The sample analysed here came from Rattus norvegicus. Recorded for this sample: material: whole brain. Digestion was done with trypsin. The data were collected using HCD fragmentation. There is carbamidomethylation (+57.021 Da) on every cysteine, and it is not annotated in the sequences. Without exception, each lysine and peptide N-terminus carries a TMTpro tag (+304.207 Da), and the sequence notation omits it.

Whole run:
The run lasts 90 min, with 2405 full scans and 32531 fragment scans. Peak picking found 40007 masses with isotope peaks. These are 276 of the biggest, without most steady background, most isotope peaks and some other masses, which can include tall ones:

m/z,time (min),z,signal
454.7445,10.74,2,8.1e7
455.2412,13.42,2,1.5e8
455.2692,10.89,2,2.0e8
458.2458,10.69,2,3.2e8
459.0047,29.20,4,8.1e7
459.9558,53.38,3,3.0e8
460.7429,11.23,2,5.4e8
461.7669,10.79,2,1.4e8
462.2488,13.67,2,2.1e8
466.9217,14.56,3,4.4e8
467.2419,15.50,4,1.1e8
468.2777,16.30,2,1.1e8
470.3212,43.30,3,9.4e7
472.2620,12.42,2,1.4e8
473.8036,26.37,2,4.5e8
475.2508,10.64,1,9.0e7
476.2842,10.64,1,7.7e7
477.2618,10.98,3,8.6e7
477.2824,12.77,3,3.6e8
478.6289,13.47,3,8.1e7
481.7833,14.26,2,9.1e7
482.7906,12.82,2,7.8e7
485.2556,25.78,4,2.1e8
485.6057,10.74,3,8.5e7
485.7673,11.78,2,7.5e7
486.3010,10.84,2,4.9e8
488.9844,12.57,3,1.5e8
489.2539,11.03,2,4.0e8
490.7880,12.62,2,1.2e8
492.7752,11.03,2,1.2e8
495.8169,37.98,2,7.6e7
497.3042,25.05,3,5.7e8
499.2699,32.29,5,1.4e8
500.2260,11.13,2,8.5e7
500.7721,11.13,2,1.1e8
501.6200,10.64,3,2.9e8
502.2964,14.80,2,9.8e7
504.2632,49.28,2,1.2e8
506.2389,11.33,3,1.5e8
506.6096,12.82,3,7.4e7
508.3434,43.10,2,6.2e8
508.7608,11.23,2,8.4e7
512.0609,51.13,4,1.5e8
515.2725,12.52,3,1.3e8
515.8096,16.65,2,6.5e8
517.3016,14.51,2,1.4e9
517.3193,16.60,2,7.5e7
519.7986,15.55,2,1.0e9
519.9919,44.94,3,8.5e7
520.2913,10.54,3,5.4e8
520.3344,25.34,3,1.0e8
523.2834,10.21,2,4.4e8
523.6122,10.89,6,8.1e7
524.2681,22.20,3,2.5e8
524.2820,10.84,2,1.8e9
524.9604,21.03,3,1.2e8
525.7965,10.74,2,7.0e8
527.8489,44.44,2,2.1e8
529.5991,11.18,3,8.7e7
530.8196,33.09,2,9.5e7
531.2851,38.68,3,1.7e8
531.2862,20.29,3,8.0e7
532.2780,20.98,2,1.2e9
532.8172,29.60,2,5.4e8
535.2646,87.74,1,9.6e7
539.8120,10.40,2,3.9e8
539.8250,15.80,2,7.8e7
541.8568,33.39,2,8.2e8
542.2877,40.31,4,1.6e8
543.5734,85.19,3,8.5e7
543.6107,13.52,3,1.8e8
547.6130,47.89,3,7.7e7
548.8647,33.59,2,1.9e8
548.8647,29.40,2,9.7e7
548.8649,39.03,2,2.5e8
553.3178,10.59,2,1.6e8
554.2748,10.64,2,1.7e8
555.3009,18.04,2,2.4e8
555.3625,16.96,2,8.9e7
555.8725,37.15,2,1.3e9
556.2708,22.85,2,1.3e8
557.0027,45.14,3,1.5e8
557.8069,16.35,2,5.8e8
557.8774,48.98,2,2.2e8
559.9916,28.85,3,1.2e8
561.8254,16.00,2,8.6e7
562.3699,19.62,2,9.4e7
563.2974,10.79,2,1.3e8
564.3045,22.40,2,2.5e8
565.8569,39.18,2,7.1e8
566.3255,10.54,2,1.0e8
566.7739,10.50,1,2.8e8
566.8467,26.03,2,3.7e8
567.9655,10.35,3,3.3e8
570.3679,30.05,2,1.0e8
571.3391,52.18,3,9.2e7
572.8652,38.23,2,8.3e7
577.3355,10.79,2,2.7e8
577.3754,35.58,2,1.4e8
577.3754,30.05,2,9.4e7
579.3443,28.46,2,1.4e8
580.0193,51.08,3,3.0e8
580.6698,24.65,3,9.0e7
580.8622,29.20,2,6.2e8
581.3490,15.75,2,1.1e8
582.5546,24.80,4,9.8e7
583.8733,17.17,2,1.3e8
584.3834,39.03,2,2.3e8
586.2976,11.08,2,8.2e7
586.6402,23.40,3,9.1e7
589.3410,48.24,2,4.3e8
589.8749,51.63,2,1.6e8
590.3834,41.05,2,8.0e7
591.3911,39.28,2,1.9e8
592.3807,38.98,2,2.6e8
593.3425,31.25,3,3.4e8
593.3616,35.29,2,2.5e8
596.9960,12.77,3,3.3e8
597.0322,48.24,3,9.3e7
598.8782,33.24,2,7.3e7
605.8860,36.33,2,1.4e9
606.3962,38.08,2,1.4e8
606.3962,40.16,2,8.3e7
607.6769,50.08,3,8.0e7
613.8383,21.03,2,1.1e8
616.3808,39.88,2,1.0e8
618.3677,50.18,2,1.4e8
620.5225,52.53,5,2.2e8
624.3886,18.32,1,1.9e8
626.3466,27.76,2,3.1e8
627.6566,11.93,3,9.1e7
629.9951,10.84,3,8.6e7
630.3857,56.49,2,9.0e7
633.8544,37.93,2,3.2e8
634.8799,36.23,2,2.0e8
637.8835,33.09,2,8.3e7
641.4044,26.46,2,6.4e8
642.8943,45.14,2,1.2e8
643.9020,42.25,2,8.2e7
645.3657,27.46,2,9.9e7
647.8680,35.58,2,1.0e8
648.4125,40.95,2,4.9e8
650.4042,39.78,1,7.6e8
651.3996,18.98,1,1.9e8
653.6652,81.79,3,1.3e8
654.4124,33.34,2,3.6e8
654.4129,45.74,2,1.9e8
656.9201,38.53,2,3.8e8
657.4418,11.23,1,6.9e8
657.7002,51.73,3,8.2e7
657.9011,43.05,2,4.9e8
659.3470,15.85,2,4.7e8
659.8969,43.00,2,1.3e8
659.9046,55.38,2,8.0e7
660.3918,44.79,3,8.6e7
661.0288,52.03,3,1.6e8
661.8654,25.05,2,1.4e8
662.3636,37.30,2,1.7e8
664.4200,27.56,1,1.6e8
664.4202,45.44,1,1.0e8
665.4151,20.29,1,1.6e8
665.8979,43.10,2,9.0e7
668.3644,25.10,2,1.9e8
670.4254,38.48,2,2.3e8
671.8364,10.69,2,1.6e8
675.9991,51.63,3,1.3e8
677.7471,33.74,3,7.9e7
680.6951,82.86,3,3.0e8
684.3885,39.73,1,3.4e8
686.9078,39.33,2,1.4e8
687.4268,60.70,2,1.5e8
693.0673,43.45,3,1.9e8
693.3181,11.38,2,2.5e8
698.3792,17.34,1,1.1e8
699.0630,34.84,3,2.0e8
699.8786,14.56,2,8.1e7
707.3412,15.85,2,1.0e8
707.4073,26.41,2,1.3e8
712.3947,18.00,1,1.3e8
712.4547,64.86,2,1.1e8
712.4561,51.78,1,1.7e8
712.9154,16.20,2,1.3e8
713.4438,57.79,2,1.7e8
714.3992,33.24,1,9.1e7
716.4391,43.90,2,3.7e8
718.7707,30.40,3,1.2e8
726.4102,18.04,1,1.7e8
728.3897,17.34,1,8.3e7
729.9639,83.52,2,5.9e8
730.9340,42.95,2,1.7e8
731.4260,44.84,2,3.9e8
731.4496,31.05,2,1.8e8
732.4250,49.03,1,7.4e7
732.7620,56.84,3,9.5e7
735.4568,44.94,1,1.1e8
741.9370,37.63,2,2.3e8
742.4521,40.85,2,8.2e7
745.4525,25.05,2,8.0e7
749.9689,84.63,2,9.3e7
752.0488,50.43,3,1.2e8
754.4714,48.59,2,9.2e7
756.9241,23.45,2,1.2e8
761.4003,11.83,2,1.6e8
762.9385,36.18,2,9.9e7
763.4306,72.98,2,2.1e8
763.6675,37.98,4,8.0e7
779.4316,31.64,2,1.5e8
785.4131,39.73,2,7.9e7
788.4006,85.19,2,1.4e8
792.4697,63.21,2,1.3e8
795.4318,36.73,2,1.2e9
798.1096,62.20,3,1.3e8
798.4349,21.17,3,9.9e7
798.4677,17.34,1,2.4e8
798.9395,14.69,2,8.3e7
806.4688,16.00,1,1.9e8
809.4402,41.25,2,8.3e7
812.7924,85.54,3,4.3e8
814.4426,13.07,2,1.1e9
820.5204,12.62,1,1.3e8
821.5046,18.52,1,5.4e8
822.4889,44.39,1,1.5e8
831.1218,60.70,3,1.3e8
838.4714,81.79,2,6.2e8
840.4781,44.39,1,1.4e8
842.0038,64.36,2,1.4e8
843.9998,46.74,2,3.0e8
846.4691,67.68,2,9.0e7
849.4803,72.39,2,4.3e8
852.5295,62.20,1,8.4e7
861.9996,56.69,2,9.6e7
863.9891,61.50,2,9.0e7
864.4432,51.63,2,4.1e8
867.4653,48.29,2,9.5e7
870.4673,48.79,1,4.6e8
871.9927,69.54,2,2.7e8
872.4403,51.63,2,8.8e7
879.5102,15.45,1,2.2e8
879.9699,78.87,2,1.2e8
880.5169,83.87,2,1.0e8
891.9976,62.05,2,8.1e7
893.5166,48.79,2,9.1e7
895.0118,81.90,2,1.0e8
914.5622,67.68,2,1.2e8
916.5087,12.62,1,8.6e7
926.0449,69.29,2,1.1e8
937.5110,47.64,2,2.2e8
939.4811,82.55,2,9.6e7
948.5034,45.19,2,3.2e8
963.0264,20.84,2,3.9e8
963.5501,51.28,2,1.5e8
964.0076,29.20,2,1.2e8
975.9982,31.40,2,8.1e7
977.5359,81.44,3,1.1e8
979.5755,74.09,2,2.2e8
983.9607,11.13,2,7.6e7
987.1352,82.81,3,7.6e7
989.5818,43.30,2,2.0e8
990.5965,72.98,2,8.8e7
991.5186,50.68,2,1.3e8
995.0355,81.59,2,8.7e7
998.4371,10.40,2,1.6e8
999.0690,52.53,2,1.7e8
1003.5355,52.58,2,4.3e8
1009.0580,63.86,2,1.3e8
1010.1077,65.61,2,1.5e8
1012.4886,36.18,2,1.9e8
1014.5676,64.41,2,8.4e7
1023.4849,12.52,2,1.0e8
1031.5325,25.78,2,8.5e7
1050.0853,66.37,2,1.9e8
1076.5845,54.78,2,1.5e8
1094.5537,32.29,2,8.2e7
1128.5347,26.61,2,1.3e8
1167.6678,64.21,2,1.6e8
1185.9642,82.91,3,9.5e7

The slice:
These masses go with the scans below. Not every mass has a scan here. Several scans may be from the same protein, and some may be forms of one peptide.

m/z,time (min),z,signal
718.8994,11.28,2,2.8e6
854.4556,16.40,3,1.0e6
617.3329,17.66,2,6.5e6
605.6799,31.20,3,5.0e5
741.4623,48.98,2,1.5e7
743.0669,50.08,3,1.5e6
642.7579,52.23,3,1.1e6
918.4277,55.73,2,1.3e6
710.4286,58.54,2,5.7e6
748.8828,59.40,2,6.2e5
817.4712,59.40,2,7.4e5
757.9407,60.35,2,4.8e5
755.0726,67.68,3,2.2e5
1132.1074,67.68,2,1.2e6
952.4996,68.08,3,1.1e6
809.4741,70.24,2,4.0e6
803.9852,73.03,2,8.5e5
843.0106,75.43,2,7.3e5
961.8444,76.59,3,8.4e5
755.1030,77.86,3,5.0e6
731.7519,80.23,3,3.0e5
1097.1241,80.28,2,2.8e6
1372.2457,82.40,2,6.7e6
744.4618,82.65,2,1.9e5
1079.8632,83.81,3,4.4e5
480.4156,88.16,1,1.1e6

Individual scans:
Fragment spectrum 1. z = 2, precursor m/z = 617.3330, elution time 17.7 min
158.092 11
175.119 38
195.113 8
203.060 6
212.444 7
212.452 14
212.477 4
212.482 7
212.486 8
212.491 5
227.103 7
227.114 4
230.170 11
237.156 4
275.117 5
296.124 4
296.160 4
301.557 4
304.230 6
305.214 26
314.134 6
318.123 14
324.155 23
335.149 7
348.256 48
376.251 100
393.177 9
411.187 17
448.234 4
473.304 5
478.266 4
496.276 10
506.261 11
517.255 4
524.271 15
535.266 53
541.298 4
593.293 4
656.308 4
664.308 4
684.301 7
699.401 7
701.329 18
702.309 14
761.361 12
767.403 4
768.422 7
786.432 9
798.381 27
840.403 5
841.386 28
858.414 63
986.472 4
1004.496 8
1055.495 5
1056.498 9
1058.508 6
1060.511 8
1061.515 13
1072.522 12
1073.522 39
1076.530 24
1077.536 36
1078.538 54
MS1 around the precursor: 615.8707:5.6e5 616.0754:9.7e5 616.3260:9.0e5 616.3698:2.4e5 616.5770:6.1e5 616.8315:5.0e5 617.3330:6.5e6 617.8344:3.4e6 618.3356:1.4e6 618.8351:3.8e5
Assigned peaks:
mz,ion
175.119,y1
335.149,y2
448.234,y3
535.266,y4
664.308,y5
761.361,y6
858.414,y7
376.251,b1
473.304,b2
699.401,b4
786.432,b5
158.092,y1-NH3
318.123,y2-NH3
517.255,y4-H2O
840.403,y7-H2O
841.386,y7-NH3
768.422,b5-H2O
348.256,a1
195.113,int. PP
227.103,int. PE
296.124,int. PES-H2O
314.134,int. PES
324.155,int. PPE
411.187,int. PPES
524.271,int. PPESL
684.301,int. PPESLC
305.214,whole tag
Shortlist: {"APPESLCR": "99%"}
From: N(G),N(G)-dimethylarginine dimethylaminohydrolase 1 (Ddah1, O08557)

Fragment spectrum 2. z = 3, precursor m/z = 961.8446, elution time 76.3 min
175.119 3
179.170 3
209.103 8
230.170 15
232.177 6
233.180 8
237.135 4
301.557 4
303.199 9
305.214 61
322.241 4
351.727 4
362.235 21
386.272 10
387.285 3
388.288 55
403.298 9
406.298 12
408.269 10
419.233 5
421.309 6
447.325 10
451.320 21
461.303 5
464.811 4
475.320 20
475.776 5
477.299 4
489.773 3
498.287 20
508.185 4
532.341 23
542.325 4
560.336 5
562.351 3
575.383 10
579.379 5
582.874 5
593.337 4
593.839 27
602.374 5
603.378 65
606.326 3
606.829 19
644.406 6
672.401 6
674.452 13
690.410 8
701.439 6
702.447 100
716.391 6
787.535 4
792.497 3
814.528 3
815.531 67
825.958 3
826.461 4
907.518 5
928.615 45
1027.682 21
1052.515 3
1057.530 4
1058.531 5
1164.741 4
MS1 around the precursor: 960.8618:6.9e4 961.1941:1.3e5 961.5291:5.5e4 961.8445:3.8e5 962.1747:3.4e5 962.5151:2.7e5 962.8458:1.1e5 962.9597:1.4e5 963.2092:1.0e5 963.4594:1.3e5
Assigned peaks:
mz,ion
451.320,y1
475.320,b2
702.447,b4
815.531,b5
928.615,b6
447.325,a2
674.452,a4
787.535,a5
305.214,whole tag
Shortlist: {"VANLLLCMYAEETVGFGM[Oxidation]LK": "70%", "VANLLLCM[Oxidation]YAEETVGFGMLK": "20%"}
From: Ragulator complex protein LAMTOR2 (Lamtor2, A6KSI4)

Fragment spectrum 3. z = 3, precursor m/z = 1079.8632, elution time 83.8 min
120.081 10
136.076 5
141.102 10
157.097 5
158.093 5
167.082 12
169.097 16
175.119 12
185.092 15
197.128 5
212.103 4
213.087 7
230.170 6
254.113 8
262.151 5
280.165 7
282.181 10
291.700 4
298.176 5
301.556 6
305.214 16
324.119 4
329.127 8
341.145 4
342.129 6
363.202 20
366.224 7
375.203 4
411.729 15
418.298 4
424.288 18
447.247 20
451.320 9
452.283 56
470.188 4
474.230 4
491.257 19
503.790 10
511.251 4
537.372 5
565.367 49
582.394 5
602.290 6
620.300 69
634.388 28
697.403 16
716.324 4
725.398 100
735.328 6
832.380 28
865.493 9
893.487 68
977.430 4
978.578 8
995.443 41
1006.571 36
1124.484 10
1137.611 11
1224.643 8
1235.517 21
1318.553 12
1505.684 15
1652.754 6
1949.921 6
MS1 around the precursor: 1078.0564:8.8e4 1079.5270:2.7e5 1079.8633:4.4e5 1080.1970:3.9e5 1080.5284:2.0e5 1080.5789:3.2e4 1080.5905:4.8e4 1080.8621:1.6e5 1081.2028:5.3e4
Assigned peaks:
mz,ion
175.119,y1
262.151,y2
363.202,y3
491.257,y4
620.300,y5
735.328,y6
832.380,y7
995.443,y8
1124.484,y9
452.283,b1
565.367,b2
725.398,b3
893.487,b5
1006.571,b6
1137.611,b7
1224.643,b8
158.093,y1-NH3
474.230,y4-NH3
602.290,y5-H2O
977.430,y8-H2O
1235.517,y10-NH3
1505.684,y13-CH4SO
1652.754,y14-CH4SO
1949.921,y17-CH4SO
424.288,a1
537.372,a2
697.403,a3
865.493,a5
978.578,a6
141.102,int. PA-CO
157.097,int. SP-CO
167.082,int. SP-H2O
169.097,int. PA
185.092,int. SP
213.087,int. PD
280.165,int. PSL-H2O
282.181,int. PAI
298.176,int. PSL
324.119,int. PDE-H2O
329.127,int. CPA
342.129,int. PDE
470.188,int. PDEQ
120.081,imm(F)
136.076,imm(Y)
305.214,whole tag
Shortlist: {"FLCPAIMSPSLFGLM[Oxidation]QEYPDEQTSR": "99%"}
From: Ras/Rap GTPase-activating protein SynGAP (Syngap1, Q9QUH6)

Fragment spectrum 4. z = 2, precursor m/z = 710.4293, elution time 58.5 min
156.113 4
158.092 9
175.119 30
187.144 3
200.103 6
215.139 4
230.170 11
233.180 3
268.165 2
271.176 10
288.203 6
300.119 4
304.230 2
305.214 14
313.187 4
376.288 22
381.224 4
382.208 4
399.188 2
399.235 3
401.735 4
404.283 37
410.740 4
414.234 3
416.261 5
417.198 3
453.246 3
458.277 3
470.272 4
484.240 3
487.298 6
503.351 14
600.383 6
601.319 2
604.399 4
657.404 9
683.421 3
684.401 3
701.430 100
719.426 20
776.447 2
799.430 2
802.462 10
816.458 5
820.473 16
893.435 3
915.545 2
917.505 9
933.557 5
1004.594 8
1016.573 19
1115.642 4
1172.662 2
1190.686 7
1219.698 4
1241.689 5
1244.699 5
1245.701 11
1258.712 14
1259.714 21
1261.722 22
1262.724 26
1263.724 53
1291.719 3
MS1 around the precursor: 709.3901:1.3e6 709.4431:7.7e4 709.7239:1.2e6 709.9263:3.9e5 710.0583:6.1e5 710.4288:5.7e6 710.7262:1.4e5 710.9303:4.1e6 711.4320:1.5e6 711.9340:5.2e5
Assigned peaks:
mz,ion
175.119,y1
288.203,y2
416.261,y3
487.298,y4
600.383,y5
701.430,y6
816.458,y7
917.505,y8
1016.573,y9
404.283,b1
503.351,b2
604.399,b3
719.426,b4
820.473,b5
933.557,b6
1004.594,b7
158.092,y1-NH3
271.176,y2-NH3
399.235,y3-NH3
470.272,y4-NH3
683.421,y6-H2O
684.401,y6-NH3
799.430,y7-NH3
802.462,b5-H2O
915.545,b6-H2O
376.288,a1
187.144,int. TL-CO
200.103,int. AQ
215.139,int. TL
313.187,int. LAQ
414.234,int. TLAQ
417.198,int. VTDT
305.214,whole tag
Shortlist: {"VVTDTLAQIR": "99%"}
From: SRC kinase signaling inhibitor 1 (Srcin1, Q9QXY2)

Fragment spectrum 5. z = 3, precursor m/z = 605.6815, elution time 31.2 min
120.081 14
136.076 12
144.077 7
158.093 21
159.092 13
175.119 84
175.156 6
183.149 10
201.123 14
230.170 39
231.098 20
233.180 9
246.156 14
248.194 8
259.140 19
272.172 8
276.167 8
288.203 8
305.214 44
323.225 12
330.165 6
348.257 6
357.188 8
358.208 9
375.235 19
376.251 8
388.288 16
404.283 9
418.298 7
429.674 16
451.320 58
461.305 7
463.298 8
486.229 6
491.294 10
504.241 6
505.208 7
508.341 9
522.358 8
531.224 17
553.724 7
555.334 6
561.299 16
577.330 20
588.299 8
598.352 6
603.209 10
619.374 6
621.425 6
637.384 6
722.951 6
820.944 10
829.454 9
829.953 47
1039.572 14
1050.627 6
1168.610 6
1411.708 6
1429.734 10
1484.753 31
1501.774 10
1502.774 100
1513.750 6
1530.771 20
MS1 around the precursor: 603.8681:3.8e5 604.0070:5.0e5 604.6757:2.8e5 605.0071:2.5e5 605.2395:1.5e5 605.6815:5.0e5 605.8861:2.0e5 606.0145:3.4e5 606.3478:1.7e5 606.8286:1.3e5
Assigned peaks:
mz,ion
175.119,y1
276.167,y2
577.330,y5
598.352,y8(2+)
491.294,b1
555.334,b4(2+)
158.093,y1-NH3
259.140,y2-NH3
463.298,a1
159.092,imm(W)
305.214,whole tag
Shortlist: {"WEGKESTITR": "99%"}
From: Fatty acid-binding protein 5 (Fabp5, P55053)

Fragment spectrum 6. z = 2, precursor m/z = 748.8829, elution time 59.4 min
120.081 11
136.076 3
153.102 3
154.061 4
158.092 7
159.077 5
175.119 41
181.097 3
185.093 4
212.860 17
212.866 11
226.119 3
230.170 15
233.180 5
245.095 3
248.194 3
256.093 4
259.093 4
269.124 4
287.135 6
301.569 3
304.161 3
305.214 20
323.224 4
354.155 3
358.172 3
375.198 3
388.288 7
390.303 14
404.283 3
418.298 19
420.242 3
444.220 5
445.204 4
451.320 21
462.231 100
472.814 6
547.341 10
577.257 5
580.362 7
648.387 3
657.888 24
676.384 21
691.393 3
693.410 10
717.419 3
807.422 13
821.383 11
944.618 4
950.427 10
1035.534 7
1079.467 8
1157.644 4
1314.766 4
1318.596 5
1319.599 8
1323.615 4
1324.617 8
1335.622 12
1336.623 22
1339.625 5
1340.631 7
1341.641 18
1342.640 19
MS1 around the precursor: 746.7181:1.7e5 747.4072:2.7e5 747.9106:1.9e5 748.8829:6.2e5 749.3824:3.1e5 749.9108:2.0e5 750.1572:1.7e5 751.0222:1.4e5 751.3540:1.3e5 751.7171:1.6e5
Assigned peaks:
mz,ion
175.119,y1
304.161,y2
375.198,y3
462.231,y4
577.257,y5
821.383,y7
950.427,y8
1079.467,y9
418.298,b1
547.341,b2
676.384,b3
807.422,b4
1035.534,b6
158.092,y1-NH3
287.135,y2-NH3
358.172,y3-NH3
444.220,y4-H2O
445.204,y4-NH3
390.303,a1
648.387,a3
159.077,int. SA
259.093,int. EE
305.214,whole tag
Shortlist: {"IEEMLDSAER": "99%"}
From: Double-strand break repair protein MRE11 (Mre11, Q9JIM0)

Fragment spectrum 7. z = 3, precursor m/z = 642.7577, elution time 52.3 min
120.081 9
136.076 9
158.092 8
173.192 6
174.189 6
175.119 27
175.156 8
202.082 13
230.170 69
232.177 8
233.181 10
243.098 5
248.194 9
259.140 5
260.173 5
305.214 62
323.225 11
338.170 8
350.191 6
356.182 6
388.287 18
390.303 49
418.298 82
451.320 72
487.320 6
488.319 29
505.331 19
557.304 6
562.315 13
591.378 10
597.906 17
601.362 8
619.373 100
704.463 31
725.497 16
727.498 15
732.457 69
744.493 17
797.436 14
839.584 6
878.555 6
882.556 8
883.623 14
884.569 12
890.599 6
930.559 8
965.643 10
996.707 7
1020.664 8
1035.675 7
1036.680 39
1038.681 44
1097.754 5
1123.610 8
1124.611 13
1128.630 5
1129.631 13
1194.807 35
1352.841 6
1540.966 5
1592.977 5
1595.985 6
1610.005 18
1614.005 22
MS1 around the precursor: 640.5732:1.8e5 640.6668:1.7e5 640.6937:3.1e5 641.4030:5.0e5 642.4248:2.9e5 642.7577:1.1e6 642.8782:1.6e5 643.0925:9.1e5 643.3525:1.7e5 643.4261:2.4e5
Assigned peaks:
mz,ion
451.320,y1
883.623,y2
996.707,y3
1097.754,y4
1194.807,y5
597.906,y5(2+)
418.298,b1
505.331,b2
619.373,b3
732.457,b4
930.559,b6
487.320,b2-H2O
601.362,b3-H2O
390.303,a1
591.378,a3
704.463,a4
202.082,int. SN
744.493,int. PTIK
305.214,whole tag
Shortlist: {"ISNIPTIKK": "99%"}
From: Glutathione S-transferase alpha-4 (Gsta4, P14942)

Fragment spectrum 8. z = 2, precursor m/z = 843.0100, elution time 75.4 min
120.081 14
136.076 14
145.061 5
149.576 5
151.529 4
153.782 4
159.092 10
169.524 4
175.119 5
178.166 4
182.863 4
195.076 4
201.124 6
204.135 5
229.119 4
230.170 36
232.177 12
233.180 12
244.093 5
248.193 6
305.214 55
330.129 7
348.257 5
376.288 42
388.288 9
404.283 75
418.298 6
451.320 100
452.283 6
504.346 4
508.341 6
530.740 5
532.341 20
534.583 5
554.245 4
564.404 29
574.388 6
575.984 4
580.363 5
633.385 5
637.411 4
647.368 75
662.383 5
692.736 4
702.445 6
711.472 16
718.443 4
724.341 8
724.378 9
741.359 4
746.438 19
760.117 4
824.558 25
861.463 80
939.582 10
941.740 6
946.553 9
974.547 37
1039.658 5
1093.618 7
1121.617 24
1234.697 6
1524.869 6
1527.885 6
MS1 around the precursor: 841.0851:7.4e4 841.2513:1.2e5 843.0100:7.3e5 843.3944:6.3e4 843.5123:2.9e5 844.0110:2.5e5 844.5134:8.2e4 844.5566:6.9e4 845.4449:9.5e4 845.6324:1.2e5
Assigned peaks:
mz,ion
451.320,y1
564.404,y2
711.472,y3
824.558,y4
939.582,y5
404.283,b1
532.341,b2
647.368,b3
746.438,b4
861.463,b5
974.547,b6
1121.617,b7
1234.697,b8
376.288,a1
504.346,a2
718.443,a4
946.553,a6
1093.618,a7
201.124,int. DL-CO
229.119,int. DL
244.093,int. QD
330.129,int. DVD
120.081,imm(F)
305.214,whole tag
Shortlist: {"VQDVDLFIK": "99%"}
From: O-phosphoseryl-tRNA(Sec) selenium transferase (Sepsecs, A6IJH3)

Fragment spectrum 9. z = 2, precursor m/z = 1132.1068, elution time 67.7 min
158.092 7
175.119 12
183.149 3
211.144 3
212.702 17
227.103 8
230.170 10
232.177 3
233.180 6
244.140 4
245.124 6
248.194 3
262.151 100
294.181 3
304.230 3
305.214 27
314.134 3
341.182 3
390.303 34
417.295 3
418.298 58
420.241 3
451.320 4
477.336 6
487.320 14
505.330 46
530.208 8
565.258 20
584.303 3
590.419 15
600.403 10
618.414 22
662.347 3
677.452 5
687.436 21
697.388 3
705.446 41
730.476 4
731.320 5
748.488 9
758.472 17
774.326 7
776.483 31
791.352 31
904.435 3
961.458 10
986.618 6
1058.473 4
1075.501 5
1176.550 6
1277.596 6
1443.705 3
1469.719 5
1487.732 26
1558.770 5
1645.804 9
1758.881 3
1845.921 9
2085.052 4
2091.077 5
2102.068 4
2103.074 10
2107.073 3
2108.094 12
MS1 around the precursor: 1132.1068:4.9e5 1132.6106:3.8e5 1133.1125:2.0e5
Assigned peaks:
mz,ion
175.119,y1
262.151,y2
565.258,y5
791.352,y7
904.435,y8
961.458,y9
1075.501,y10
1176.550,y11
1277.596,y12
1487.732,y14
1558.770,y15
1645.804,y16
1758.881,y17
1845.921,y18
418.298,b1
505.330,b2
618.414,b3
705.446,b4
776.483,b5
986.618,b7
158.092,y1-NH3
244.140,y2-H2O
245.124,y2-NH3
774.326,y7-NH3
1058.473,y10-NH3
1469.719,y14-H2O
487.320,b2-H2O
600.403,b3-H2O
687.436,b4-H2O
758.472,b5-H2O
390.303,a1
477.336,a2
590.419,a3
677.452,a4
748.488,a5
183.149,int. PL-CO
211.144,int. PL
227.103,int. PE
314.134,int. PES
530.208,int. PESTD
584.303,int. PLTTNG
305.214,whole tag
Shortlist: {"LSLSAPLTTNGLPESTDSR": "99%"}
From: Protein phosphatase 4, regulatory subunit 2 (Ppp4r2, D4A8H5)

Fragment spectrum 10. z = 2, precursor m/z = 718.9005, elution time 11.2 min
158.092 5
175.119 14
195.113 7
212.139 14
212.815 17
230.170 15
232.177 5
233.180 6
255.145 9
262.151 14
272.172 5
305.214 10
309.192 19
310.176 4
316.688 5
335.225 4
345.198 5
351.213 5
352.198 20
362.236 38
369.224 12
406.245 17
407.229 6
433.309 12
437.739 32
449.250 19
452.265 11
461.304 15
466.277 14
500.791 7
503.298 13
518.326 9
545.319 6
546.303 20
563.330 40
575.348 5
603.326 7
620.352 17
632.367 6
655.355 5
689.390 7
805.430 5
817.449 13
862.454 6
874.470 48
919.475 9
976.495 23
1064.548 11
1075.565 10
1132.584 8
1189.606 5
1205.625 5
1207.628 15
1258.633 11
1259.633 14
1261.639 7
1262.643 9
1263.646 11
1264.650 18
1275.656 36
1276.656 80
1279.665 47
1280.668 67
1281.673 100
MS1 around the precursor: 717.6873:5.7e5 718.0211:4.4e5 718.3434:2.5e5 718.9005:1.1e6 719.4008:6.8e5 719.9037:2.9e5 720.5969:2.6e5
Assigned peaks:
mz,ion
175.119,y1
272.172,y2
369.224,y3
466.277,y4
563.330,y5
620.352,y6
805.430,y8
862.454,y9
919.475,y10
976.495,y11
1075.565,y12
362.236,b1
461.304,b2
518.326,b3
575.348,b4
632.367,b5
689.390,b6
817.449,b7
874.470,b8
158.092,y1-NH3
255.145,y2-NH3
351.213,y3-H2O
352.198,y3-NH3
449.250,y4-NH3
546.303,y5-NH3
603.326,y6-NH3
433.309,a2
305.214,whole tag
Shortlist: {"GVGGGGQGPPPPR": "99%"}
From: Protein PRRC2A (Prrc2a, Q6MG48)

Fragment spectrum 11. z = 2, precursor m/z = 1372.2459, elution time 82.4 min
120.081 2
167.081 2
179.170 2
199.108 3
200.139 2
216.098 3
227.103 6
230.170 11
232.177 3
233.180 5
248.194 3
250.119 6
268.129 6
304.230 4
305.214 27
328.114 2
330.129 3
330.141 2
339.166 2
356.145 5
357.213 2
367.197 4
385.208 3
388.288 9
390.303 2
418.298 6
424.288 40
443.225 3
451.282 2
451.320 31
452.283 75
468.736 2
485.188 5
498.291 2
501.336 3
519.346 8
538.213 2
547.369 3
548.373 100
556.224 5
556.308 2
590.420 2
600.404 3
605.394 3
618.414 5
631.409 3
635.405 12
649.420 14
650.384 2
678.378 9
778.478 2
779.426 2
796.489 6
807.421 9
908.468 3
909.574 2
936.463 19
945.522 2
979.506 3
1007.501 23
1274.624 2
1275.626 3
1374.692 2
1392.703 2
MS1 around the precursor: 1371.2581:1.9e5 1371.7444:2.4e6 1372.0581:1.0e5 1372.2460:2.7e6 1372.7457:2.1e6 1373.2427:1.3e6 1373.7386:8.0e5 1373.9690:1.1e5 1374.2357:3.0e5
Assigned peaks:
mz,ion
451.320,y1
548.373,y2
649.420,y3
796.489,y4
909.574,y5
452.283,b1
678.378,b3
807.421,b4
936.463,b5
1007.501,b6
631.409,y3-H2O
778.478,y4-H2O
1274.624,b9-H2O
424.288,a1
650.384,a3
779.426,a4
908.468,a5
979.506,a6
199.108,int. TP
216.098,int. SQ
227.103,int. PE
330.129,int. EEA
330.141,int. SQN
356.145,int. PEE
385.208,int. PSTV
443.225,int. LSQN
485.188,int. PEEE
498.291,int. PSTVL
556.224,int. PEEEA
120.081,imm(F)
305.214,whole tag
1275.626,b9-H2O+i
Shortlist: {"FPEEEAPSTVLSQNLFTPK picked at isotope +1": "90%"}
From: Dolichyl-diphosphooligosaccharide--protein glycosyltransferase subunit 2 (Rpn2, P25235)

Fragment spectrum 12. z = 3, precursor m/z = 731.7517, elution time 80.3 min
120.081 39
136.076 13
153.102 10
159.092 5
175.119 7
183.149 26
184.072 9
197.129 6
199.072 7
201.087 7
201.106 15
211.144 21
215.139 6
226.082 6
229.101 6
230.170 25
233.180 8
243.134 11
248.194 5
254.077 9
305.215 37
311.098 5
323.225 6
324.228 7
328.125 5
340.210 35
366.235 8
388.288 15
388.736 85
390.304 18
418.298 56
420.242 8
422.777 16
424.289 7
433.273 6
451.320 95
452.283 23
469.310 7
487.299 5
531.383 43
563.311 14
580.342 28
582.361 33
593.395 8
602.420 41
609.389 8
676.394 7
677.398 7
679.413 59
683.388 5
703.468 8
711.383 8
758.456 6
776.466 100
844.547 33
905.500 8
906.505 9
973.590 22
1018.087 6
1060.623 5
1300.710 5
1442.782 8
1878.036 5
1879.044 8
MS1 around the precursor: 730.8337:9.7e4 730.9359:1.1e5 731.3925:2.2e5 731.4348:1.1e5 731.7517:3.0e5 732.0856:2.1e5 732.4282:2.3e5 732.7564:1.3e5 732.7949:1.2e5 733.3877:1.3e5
Assigned peaks:
mz,ion
451.320,y1
582.361,y2
679.413,y3
340.210,y3(2+)
776.466,y4
388.736,y4(2+)
418.298,b1
531.383,b2
602.420,b3
844.547,b5
973.590,b6
1060.623,b7
758.456,y4-H2O
1300.710,b11-H2O
390.304,a1
197.129,int. VP
201.087,int. AE
201.106,int. PM-CO
215.139,int. EL-CO
229.101,int. PM
243.134,int. EL
305.215,whole tag
Shortlist: {"IIAELESGGGSVPPMK": "99%"}
From: SRC kinase signaling inhibitor 1 (Srcin1, Q9QXY2)

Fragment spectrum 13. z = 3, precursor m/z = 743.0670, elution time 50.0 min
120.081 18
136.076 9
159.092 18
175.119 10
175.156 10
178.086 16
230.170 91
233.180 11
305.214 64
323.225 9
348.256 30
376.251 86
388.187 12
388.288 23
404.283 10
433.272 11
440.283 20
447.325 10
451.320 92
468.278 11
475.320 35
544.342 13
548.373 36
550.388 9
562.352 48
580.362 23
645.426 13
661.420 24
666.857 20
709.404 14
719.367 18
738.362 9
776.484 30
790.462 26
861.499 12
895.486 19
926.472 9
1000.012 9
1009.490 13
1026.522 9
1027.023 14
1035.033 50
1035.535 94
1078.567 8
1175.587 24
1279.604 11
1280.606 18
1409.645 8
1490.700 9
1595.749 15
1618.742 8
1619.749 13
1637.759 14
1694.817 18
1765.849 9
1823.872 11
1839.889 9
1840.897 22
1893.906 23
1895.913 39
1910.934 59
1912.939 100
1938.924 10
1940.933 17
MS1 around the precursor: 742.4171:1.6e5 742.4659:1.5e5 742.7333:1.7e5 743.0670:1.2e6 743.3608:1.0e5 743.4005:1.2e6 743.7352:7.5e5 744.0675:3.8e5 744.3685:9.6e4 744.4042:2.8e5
Assigned peaks:
mz,ion
451.320,y1
580.362,y2
709.404,y3
895.486,y4
719.367,y9(2+)
926.472,y13(2+)
376.251,b1
475.320,b2
562.352,b3
661.420,b4
790.462,b5
861.499,b6
666.857,b10(2+)
544.342,b3-H2O
348.256,a1
447.325,a2
159.092,imm(W)
305.214,whole tag
Shortlist: {"AVSVEAAERDWEEK": "99%"}
From: SRC kinase signaling inhibitor 1 (Srcin1, Q9QXY2)

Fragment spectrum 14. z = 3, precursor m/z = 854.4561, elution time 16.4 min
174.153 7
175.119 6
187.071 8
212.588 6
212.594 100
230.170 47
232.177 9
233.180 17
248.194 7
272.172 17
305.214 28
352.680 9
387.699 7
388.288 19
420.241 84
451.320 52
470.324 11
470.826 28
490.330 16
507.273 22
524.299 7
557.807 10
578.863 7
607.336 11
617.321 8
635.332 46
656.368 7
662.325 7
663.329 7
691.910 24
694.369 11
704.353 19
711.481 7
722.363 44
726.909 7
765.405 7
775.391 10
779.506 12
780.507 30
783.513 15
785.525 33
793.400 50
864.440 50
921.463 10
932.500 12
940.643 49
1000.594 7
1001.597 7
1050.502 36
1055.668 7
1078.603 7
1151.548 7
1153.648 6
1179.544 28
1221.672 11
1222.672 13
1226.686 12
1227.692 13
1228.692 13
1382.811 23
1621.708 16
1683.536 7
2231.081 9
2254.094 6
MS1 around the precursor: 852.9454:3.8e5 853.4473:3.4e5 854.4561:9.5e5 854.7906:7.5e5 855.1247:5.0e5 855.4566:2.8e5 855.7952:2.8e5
Assigned peaks:
mz,ion
451.320,y1
940.643,y3
470.826,y3(2+)
1055.668,y4
578.863,y5(2+)
1382.811,y7
691.910,y7(2+)
420.241,b1
507.273,b2
635.332,b3
722.363,b4
793.400,b5
864.440,b6
921.463,b7
1050.502,b8
1179.544,b9
1621.708,b13
617.321,b3-H2O
704.353,b4-H2O
775.391,b5-H2O
607.336,a3
694.369,a4
765.405,a5
1151.548,a9
187.071,int. GE
490.330,int. GK
932.500,int. PETDGK
305.214,whole tag
Shortlist: {"DSQSAAGEEPETDGKK": "99%"}
From: Protein PRRC2A (Prrc2a, Q6MG48)

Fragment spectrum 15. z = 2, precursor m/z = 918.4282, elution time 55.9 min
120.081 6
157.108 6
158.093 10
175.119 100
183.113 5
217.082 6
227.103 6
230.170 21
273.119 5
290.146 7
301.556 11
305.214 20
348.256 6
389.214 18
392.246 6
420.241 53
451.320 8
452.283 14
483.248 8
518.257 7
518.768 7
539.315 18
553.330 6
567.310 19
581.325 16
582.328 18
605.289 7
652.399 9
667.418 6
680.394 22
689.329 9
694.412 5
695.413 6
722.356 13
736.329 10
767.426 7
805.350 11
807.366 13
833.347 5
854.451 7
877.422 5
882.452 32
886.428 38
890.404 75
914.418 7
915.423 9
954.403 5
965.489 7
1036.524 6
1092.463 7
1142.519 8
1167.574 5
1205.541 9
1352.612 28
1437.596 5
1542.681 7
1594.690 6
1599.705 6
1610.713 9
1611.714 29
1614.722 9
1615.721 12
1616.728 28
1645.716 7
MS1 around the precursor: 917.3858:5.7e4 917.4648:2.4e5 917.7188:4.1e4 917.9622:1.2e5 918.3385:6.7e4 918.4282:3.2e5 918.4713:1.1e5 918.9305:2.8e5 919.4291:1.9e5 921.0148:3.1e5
Assigned peaks:
mz,ion
175.119,y1
290.146,y2
389.214,y3
518.257,y4
605.289,y5
736.329,y6
807.366,y7
954.403,y8
420.241,b1
567.310,b2
680.394,b3
767.426,b4
882.452,b5
157.108,y1-H2O
158.093,y1-NH3
273.119,y2-NH3
890.404,y8-CH4SO
1092.463,y10-CH4SO
1205.541,y11-CH4SO
1352.612,y12-CH4SO
965.489,b6-CH4SO
1036.524,b7-CH4SO
1167.574,b8-CH4SO
392.246,a1
539.315,a2
652.399,a3
886.428,p-CH4SO(2+)
120.081,imm(F)
305.214,whole tag
Shortlist: {"DFLSDM[Oxidation]AMSEVDR": "99%"}
From: Ras/Rap GTPase-activating protein SynGAP (Syngap1, Q9QUH6)

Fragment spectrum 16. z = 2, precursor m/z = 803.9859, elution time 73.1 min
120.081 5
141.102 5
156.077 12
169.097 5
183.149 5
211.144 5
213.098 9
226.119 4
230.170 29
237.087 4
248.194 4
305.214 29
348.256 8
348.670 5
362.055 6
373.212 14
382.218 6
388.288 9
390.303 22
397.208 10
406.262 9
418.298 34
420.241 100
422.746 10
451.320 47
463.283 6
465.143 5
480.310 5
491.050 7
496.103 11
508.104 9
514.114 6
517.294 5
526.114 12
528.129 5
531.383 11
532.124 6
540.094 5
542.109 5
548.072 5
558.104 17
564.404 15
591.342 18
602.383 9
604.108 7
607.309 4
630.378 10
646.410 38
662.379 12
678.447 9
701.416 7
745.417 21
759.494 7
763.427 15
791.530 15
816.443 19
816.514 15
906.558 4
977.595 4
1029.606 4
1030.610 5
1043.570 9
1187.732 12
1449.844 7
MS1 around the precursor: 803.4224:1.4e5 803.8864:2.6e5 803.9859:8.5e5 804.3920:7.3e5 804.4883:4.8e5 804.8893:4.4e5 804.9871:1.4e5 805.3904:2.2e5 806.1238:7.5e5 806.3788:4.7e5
Assigned peaks:
mz,ion
451.320,y1
564.404,y2
678.447,y3
791.530,y4
906.558,y5
977.595,y6
1187.732,y8
420.241,b1
517.294,b2
630.378,b3
701.416,b4
816.443,b5
1043.570,b7
602.383,a3
397.208,int. PLAD
305.214,whole tag
Shortlist: {"DPLADLNIK": "99%"}
From: Clathrin coat assembly protein AP180 (Snap91, Q05140)

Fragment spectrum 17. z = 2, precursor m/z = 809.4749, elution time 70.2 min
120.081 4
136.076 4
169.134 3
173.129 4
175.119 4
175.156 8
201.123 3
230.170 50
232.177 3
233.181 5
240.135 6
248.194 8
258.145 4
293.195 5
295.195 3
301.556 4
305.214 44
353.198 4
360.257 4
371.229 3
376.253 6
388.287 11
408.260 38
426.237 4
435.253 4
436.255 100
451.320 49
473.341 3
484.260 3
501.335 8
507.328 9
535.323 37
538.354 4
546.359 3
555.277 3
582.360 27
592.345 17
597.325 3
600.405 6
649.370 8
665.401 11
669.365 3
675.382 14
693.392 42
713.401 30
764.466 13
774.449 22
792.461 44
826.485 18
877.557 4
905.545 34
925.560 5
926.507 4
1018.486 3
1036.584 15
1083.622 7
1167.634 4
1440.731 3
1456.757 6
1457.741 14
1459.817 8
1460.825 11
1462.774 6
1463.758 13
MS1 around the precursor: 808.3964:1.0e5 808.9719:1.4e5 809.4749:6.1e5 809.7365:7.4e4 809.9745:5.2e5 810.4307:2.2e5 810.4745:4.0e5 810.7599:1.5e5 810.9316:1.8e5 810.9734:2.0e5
Assigned peaks:
mz,ion
451.320,y1
582.360,y2
713.401,y3
826.485,y4
925.560,y5
1083.622,y7
436.255,b1
535.323,b2
592.345,b3
693.392,b4
792.461,b5
905.545,b6
1036.584,b7
1167.634,b8
675.382,b4-H2O
774.449,b5-H2O
408.260,a1
507.328,a2
665.401,a4
764.466,a5
173.129,int. TV-CO
201.123,int. TV
240.135,int. VGT-H2O
258.145,int. VGT
371.229,int. GTVI
305.214,whole tag
Shortlist: {"MVGTVIMMK": "99%"}
From: Visinin-like protein 1 (Vsnl1, P62762)

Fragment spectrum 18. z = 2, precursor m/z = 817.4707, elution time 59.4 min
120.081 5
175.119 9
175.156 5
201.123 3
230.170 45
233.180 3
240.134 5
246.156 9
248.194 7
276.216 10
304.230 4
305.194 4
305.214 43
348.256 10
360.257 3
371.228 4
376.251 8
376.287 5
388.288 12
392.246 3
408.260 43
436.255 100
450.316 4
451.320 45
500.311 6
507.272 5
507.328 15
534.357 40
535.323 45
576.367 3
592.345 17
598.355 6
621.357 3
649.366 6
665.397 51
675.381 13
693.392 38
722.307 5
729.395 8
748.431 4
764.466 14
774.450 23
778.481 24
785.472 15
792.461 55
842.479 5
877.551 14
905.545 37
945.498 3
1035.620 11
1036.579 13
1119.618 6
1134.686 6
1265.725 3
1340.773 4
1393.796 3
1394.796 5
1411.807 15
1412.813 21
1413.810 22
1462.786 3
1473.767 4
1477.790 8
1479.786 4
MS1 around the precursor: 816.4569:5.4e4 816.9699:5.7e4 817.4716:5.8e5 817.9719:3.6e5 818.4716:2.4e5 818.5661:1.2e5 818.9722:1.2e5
Against scan 17, this peptide measures about 15.99 Da heavier. Recurring here: scan 17's b1, b2, b3, b4, b5, b6, b7 and y1. Moved by the same mass: that scan's y2 to 598.355, y3 to 729.395, y4 to 842.479.
Assigned peaks:
mz,ion
451.320,y1
598.355,y2
729.395,y3
842.479,y4
436.255,b1
535.323,b2
592.345,b3
693.392,b4
792.461,b5
905.545,b6
1036.579,b7
534.357,y2-CH4SO
778.481,y4-CH4SO
1035.620,y7-CH4SO
1134.686,y8-CH4SO
675.381,b4-H2O
774.450,b5-H2O
1119.618,b8-CH4SO
408.260,a1
507.328,a2
665.397,a4
764.466,a5
877.551,a6
785.472,p-CH4SO(2+)
201.123,int. TV
371.228,int. GTVI
305.214,whole tag
Shortlist: {"MVGTVIMM[Oxidation]K": "99%"}
From: Visinin-like protein 1 (Vsnl1, P62762)

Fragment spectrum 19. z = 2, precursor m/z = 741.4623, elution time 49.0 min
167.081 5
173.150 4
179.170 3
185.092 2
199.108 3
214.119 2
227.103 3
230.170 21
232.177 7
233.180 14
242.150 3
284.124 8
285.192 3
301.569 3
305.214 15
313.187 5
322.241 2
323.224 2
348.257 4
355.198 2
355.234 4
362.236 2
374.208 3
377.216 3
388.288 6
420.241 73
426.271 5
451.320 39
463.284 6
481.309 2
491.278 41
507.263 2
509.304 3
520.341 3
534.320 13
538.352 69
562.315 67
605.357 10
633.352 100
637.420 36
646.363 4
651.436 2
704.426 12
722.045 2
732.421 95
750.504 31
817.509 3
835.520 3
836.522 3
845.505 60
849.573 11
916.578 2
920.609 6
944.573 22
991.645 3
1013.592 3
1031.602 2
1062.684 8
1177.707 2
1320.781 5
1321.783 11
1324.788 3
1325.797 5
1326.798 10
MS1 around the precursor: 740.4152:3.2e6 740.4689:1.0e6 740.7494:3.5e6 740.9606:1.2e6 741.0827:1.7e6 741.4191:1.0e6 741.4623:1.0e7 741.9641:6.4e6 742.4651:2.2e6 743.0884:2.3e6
Assigned peaks:
mz,ion
451.320,y1
538.352,y2
637.420,y3
750.504,y4
849.573,y5
920.609,y6
991.645,y7
1062.684,y8
420.241,b1
491.278,b2
562.315,b3
633.352,b4
732.421,b5
845.505,b6
944.573,b7
1031.602,b8
520.341,y2-H2O
1013.592,b8-H2O
463.284,a2
534.320,a3
605.357,a4
704.426,a5
817.509,a6
916.578,a7
214.119,int. AAA
242.150,int. AAV
313.187,int. AAAV
355.234,int. AAVL
305.214,whole tag
Shortlist: {"DAAAVLVSK": "99%"}
From: Tubulin-specific chaperone D (Tbcd, A0A8I5ZJB6)

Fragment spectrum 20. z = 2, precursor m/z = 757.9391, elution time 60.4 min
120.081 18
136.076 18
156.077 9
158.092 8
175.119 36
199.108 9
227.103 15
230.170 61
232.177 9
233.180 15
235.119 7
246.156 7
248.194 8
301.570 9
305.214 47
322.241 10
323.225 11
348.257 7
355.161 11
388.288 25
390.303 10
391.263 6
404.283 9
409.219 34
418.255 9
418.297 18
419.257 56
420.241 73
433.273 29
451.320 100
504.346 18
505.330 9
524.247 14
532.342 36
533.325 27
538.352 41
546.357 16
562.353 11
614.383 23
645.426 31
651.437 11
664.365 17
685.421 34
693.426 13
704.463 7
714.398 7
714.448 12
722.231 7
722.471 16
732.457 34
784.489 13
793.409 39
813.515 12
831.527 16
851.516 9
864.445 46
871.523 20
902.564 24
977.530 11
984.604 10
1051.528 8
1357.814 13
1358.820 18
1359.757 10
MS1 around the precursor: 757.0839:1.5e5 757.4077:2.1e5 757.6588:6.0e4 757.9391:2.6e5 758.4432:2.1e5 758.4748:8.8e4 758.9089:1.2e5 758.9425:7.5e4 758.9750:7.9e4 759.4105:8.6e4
Assigned peaks:
mz,ion
451.320,y1
538.352,y2
651.437,y3
722.471,y4
851.516,y5
420.241,b1
533.325,b2
664.365,b3
793.409,b4
864.445,b5
977.530,b6
704.463,y4-H2O
505.330,a2
305.214,whole tag
Shortlist: {"DLMEAISK": "99%"}
From: ubiquitinyl hydrolase 1 (Usp35, F1M8S4)

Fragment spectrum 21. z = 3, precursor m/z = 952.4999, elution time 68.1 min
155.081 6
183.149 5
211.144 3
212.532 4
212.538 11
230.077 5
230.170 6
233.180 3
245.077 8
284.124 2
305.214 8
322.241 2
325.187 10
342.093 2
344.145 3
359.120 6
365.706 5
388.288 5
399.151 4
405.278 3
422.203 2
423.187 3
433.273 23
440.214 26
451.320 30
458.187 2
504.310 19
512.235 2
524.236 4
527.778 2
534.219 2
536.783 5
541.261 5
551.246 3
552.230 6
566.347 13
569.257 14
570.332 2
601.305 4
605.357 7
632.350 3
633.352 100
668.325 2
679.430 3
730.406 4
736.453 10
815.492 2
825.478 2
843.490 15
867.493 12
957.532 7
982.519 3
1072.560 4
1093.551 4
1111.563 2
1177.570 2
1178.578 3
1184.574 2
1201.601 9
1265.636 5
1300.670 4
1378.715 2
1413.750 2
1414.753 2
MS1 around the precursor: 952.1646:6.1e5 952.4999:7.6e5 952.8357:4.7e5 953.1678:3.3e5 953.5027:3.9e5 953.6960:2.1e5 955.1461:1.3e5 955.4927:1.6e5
Assigned peaks:
mz,ion
451.320,y1
566.347,y2
679.430,y3
736.453,y4
867.493,y5
982.519,y6
1111.563,y7
433.273,b1
504.310,b2
633.352,b3
730.406,b4
843.490,b5
957.532,b6
1072.560,b7
1201.601,b8
1300.670,b9
1413.750,b10
1093.551,y7-H2O
1265.636,y9-CH4SO
1378.715,y10-CH4SO
825.478,b5-H2O
1184.574,b8-NH3
405.278,a1
605.357,a3
815.492,a5
183.149,int. PL-CO
211.144,int. PL
230.077,int. ND
245.077,int. DE
325.187,int. PLN
344.145,int. DEV
359.120,int. NDE
440.214,int. PLND
458.187,int. NDEV
569.257,int. PLNDE
668.325,int. PLNDEV
305.214,whole tag
1414.753,b10+i
Shortlist: {"QAEPLNDEVLLAM[Oxidation]EDMGLDK": "90%"}
From: Serine/threonine-protein kinase SIK3 (Sik3, M0RD40)

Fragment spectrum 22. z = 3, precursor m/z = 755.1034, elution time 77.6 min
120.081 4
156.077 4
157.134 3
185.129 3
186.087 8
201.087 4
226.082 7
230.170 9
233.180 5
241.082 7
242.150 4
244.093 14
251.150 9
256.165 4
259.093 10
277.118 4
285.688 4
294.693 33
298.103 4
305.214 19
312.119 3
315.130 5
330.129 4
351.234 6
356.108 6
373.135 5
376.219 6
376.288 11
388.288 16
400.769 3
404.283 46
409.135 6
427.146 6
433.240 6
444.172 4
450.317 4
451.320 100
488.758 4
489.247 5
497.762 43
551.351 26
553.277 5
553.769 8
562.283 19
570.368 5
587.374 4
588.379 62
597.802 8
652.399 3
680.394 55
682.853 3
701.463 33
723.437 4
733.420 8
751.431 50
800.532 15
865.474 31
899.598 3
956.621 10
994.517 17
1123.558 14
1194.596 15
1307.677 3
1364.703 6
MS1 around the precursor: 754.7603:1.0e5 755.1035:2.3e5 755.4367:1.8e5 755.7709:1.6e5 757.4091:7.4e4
Assigned peaks:
mz,ion
451.320,y1
588.379,y2
294.693,y2(2+)
701.463,y3
351.234,y3(2+)
800.532,y4
400.769,y4(2+)
899.598,y5
956.621,y6
404.283,b1
551.351,b2
680.394,b3
751.431,b4
865.474,b5
994.517,b6
1123.558,b7
1194.596,b8
1307.677,b9
1364.703,b10
570.368,y2-H2O
733.420,b4-H2O
376.288,a1
652.399,a3
723.437,a4
157.134,int. AL-CO
185.129,int. AL
186.087,int. AN
201.087,int. EA
226.082,int. NE-H2O
241.082,int. EE-H2O
242.150,int. ALG
244.093,int. NE
251.150,int. LH
256.165,int. GVV
259.093,int. EE
277.118,int. FE
312.119,int. EEA-H2O
315.130,int. EAN
330.129,int. EEA
373.135,int. NEE
444.172,int. EANE
120.081,imm(F)
305.214,whole tag
Shortlist: {"VFEANEEALGVVLHK": "99%"}
From: Mitochondrial import inner membrane translocase subunit TIM44 (Timm44, O35094)

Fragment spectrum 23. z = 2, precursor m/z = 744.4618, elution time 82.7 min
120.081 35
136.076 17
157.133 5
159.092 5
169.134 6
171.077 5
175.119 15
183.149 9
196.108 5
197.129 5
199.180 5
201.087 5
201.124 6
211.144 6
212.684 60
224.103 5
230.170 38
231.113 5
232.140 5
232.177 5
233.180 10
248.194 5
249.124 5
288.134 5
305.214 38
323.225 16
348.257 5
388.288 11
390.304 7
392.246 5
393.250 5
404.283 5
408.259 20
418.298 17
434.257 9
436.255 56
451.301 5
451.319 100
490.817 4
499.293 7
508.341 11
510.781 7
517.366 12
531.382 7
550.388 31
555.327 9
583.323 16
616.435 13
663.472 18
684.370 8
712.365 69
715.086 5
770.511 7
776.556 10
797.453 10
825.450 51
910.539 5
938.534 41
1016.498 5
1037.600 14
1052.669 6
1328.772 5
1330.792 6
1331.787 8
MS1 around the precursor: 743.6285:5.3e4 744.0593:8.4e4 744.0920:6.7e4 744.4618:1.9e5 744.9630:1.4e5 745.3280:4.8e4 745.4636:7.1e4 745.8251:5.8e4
Assigned peaks:
mz,ion
451.319,y1
550.388,y2
663.472,y3
776.556,y4
1052.669,y6
436.255,b1
583.323,b2
712.365,b3
825.450,b4
938.534,b5
1037.600,b6
408.259,a1
555.327,a2
684.370,a3
797.453,a4
910.539,a5
120.081,imm(F)
305.214,whole tag
Shortlist: {"MFELLVK": "98%"}
From: RAB11-binding protein RELCH (Relch, A0A8I5ZRA1)

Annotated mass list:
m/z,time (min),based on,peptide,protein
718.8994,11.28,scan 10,GVGGGGQGPPPPR,Prrc2a
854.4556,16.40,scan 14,DSQSAAGEEPETDGKK,Prrc2a
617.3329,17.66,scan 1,APPESLCR,Ddah1
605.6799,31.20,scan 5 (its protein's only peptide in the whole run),WEGKESTITR,Fabp5 (rests on one peptide)
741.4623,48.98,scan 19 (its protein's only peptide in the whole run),DAAAVLVSK,Tbcd (rests on one peptide)
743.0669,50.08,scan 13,AVSVEAAERDWEEK,Srcin1
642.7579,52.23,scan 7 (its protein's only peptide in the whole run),ISNIPTIKK,Gsta4 (rests on one peptide)
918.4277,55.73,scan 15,DFLSDM[Oxidation]AMSEVDR,Syngap1
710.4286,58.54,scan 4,VVTDTLAQIR,Srcin1
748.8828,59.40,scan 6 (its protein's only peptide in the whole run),IEEMLDSAER,Mre11 (rests on one peptide)
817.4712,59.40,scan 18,MVGTVIMM[Oxidation]K,Vsnl1
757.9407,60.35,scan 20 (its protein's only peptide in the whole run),DLMEAISK,Usp35 (rests on one peptide)
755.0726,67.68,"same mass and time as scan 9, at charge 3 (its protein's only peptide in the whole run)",LSLSAPLTTNGLPESTDSR,Ppp4r2 (rests on one peptide)
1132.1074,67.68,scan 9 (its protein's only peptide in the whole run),LSLSAPLTTNGLPESTDSR,Ppp4r2 (rests on one peptide)
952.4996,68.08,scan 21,QAEPLNDEVLLAM[Oxidation]EDMGLDK,Sik3
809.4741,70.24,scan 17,MVGTVIMMK,Vsnl1
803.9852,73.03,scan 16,DPLADLNIK,Snap91
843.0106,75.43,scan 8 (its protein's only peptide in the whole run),VQDVDLFIK,Sepsecs (rests on one peptide)
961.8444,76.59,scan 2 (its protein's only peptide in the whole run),VANLLLCMYAEETVGFGM[Oxidation]LK (site uncertain),Lamtor2 (rests on one peptide)
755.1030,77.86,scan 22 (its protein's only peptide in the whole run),VFEANEEALGVVLHK,Timm44 (rests on one peptide)
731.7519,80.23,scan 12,IIAELESGGGSVPPMK,Srcin1
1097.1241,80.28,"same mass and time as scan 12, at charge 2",IIAELESGGGSVPPMK,Srcin1
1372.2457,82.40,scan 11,FPEEEAPSTVLSQNLFTPK picked at isotope +1,Rpn2
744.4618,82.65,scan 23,MFELLVK,Relch
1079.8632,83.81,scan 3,FLCPAIMSPSLFGLM[Oxidation]QEYPDEQTSR,Syngap1
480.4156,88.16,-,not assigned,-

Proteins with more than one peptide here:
- Scans 3 and 15: 2 peptides of Ras/Rap GTPase-activating protein SynGAP (Syngap1, Q9QUH6). These scans cover residues 463-475 and 597-621 of its 1308 residues.
- Scans 4, 12 and 13: 3 peptides of SRC kinase signaling inhibitor 1 (Srcin1, Q9QXY2). These scans cover residues 851-860, 939-952 and 1119-1134 of its 1197 residues.
- Scans 10 and 14: 2 peptides of Protein PRRC2A (Prrc2a, Q6MG48). These scans cover residues 360-375 and 909-921 of its 2161 residues.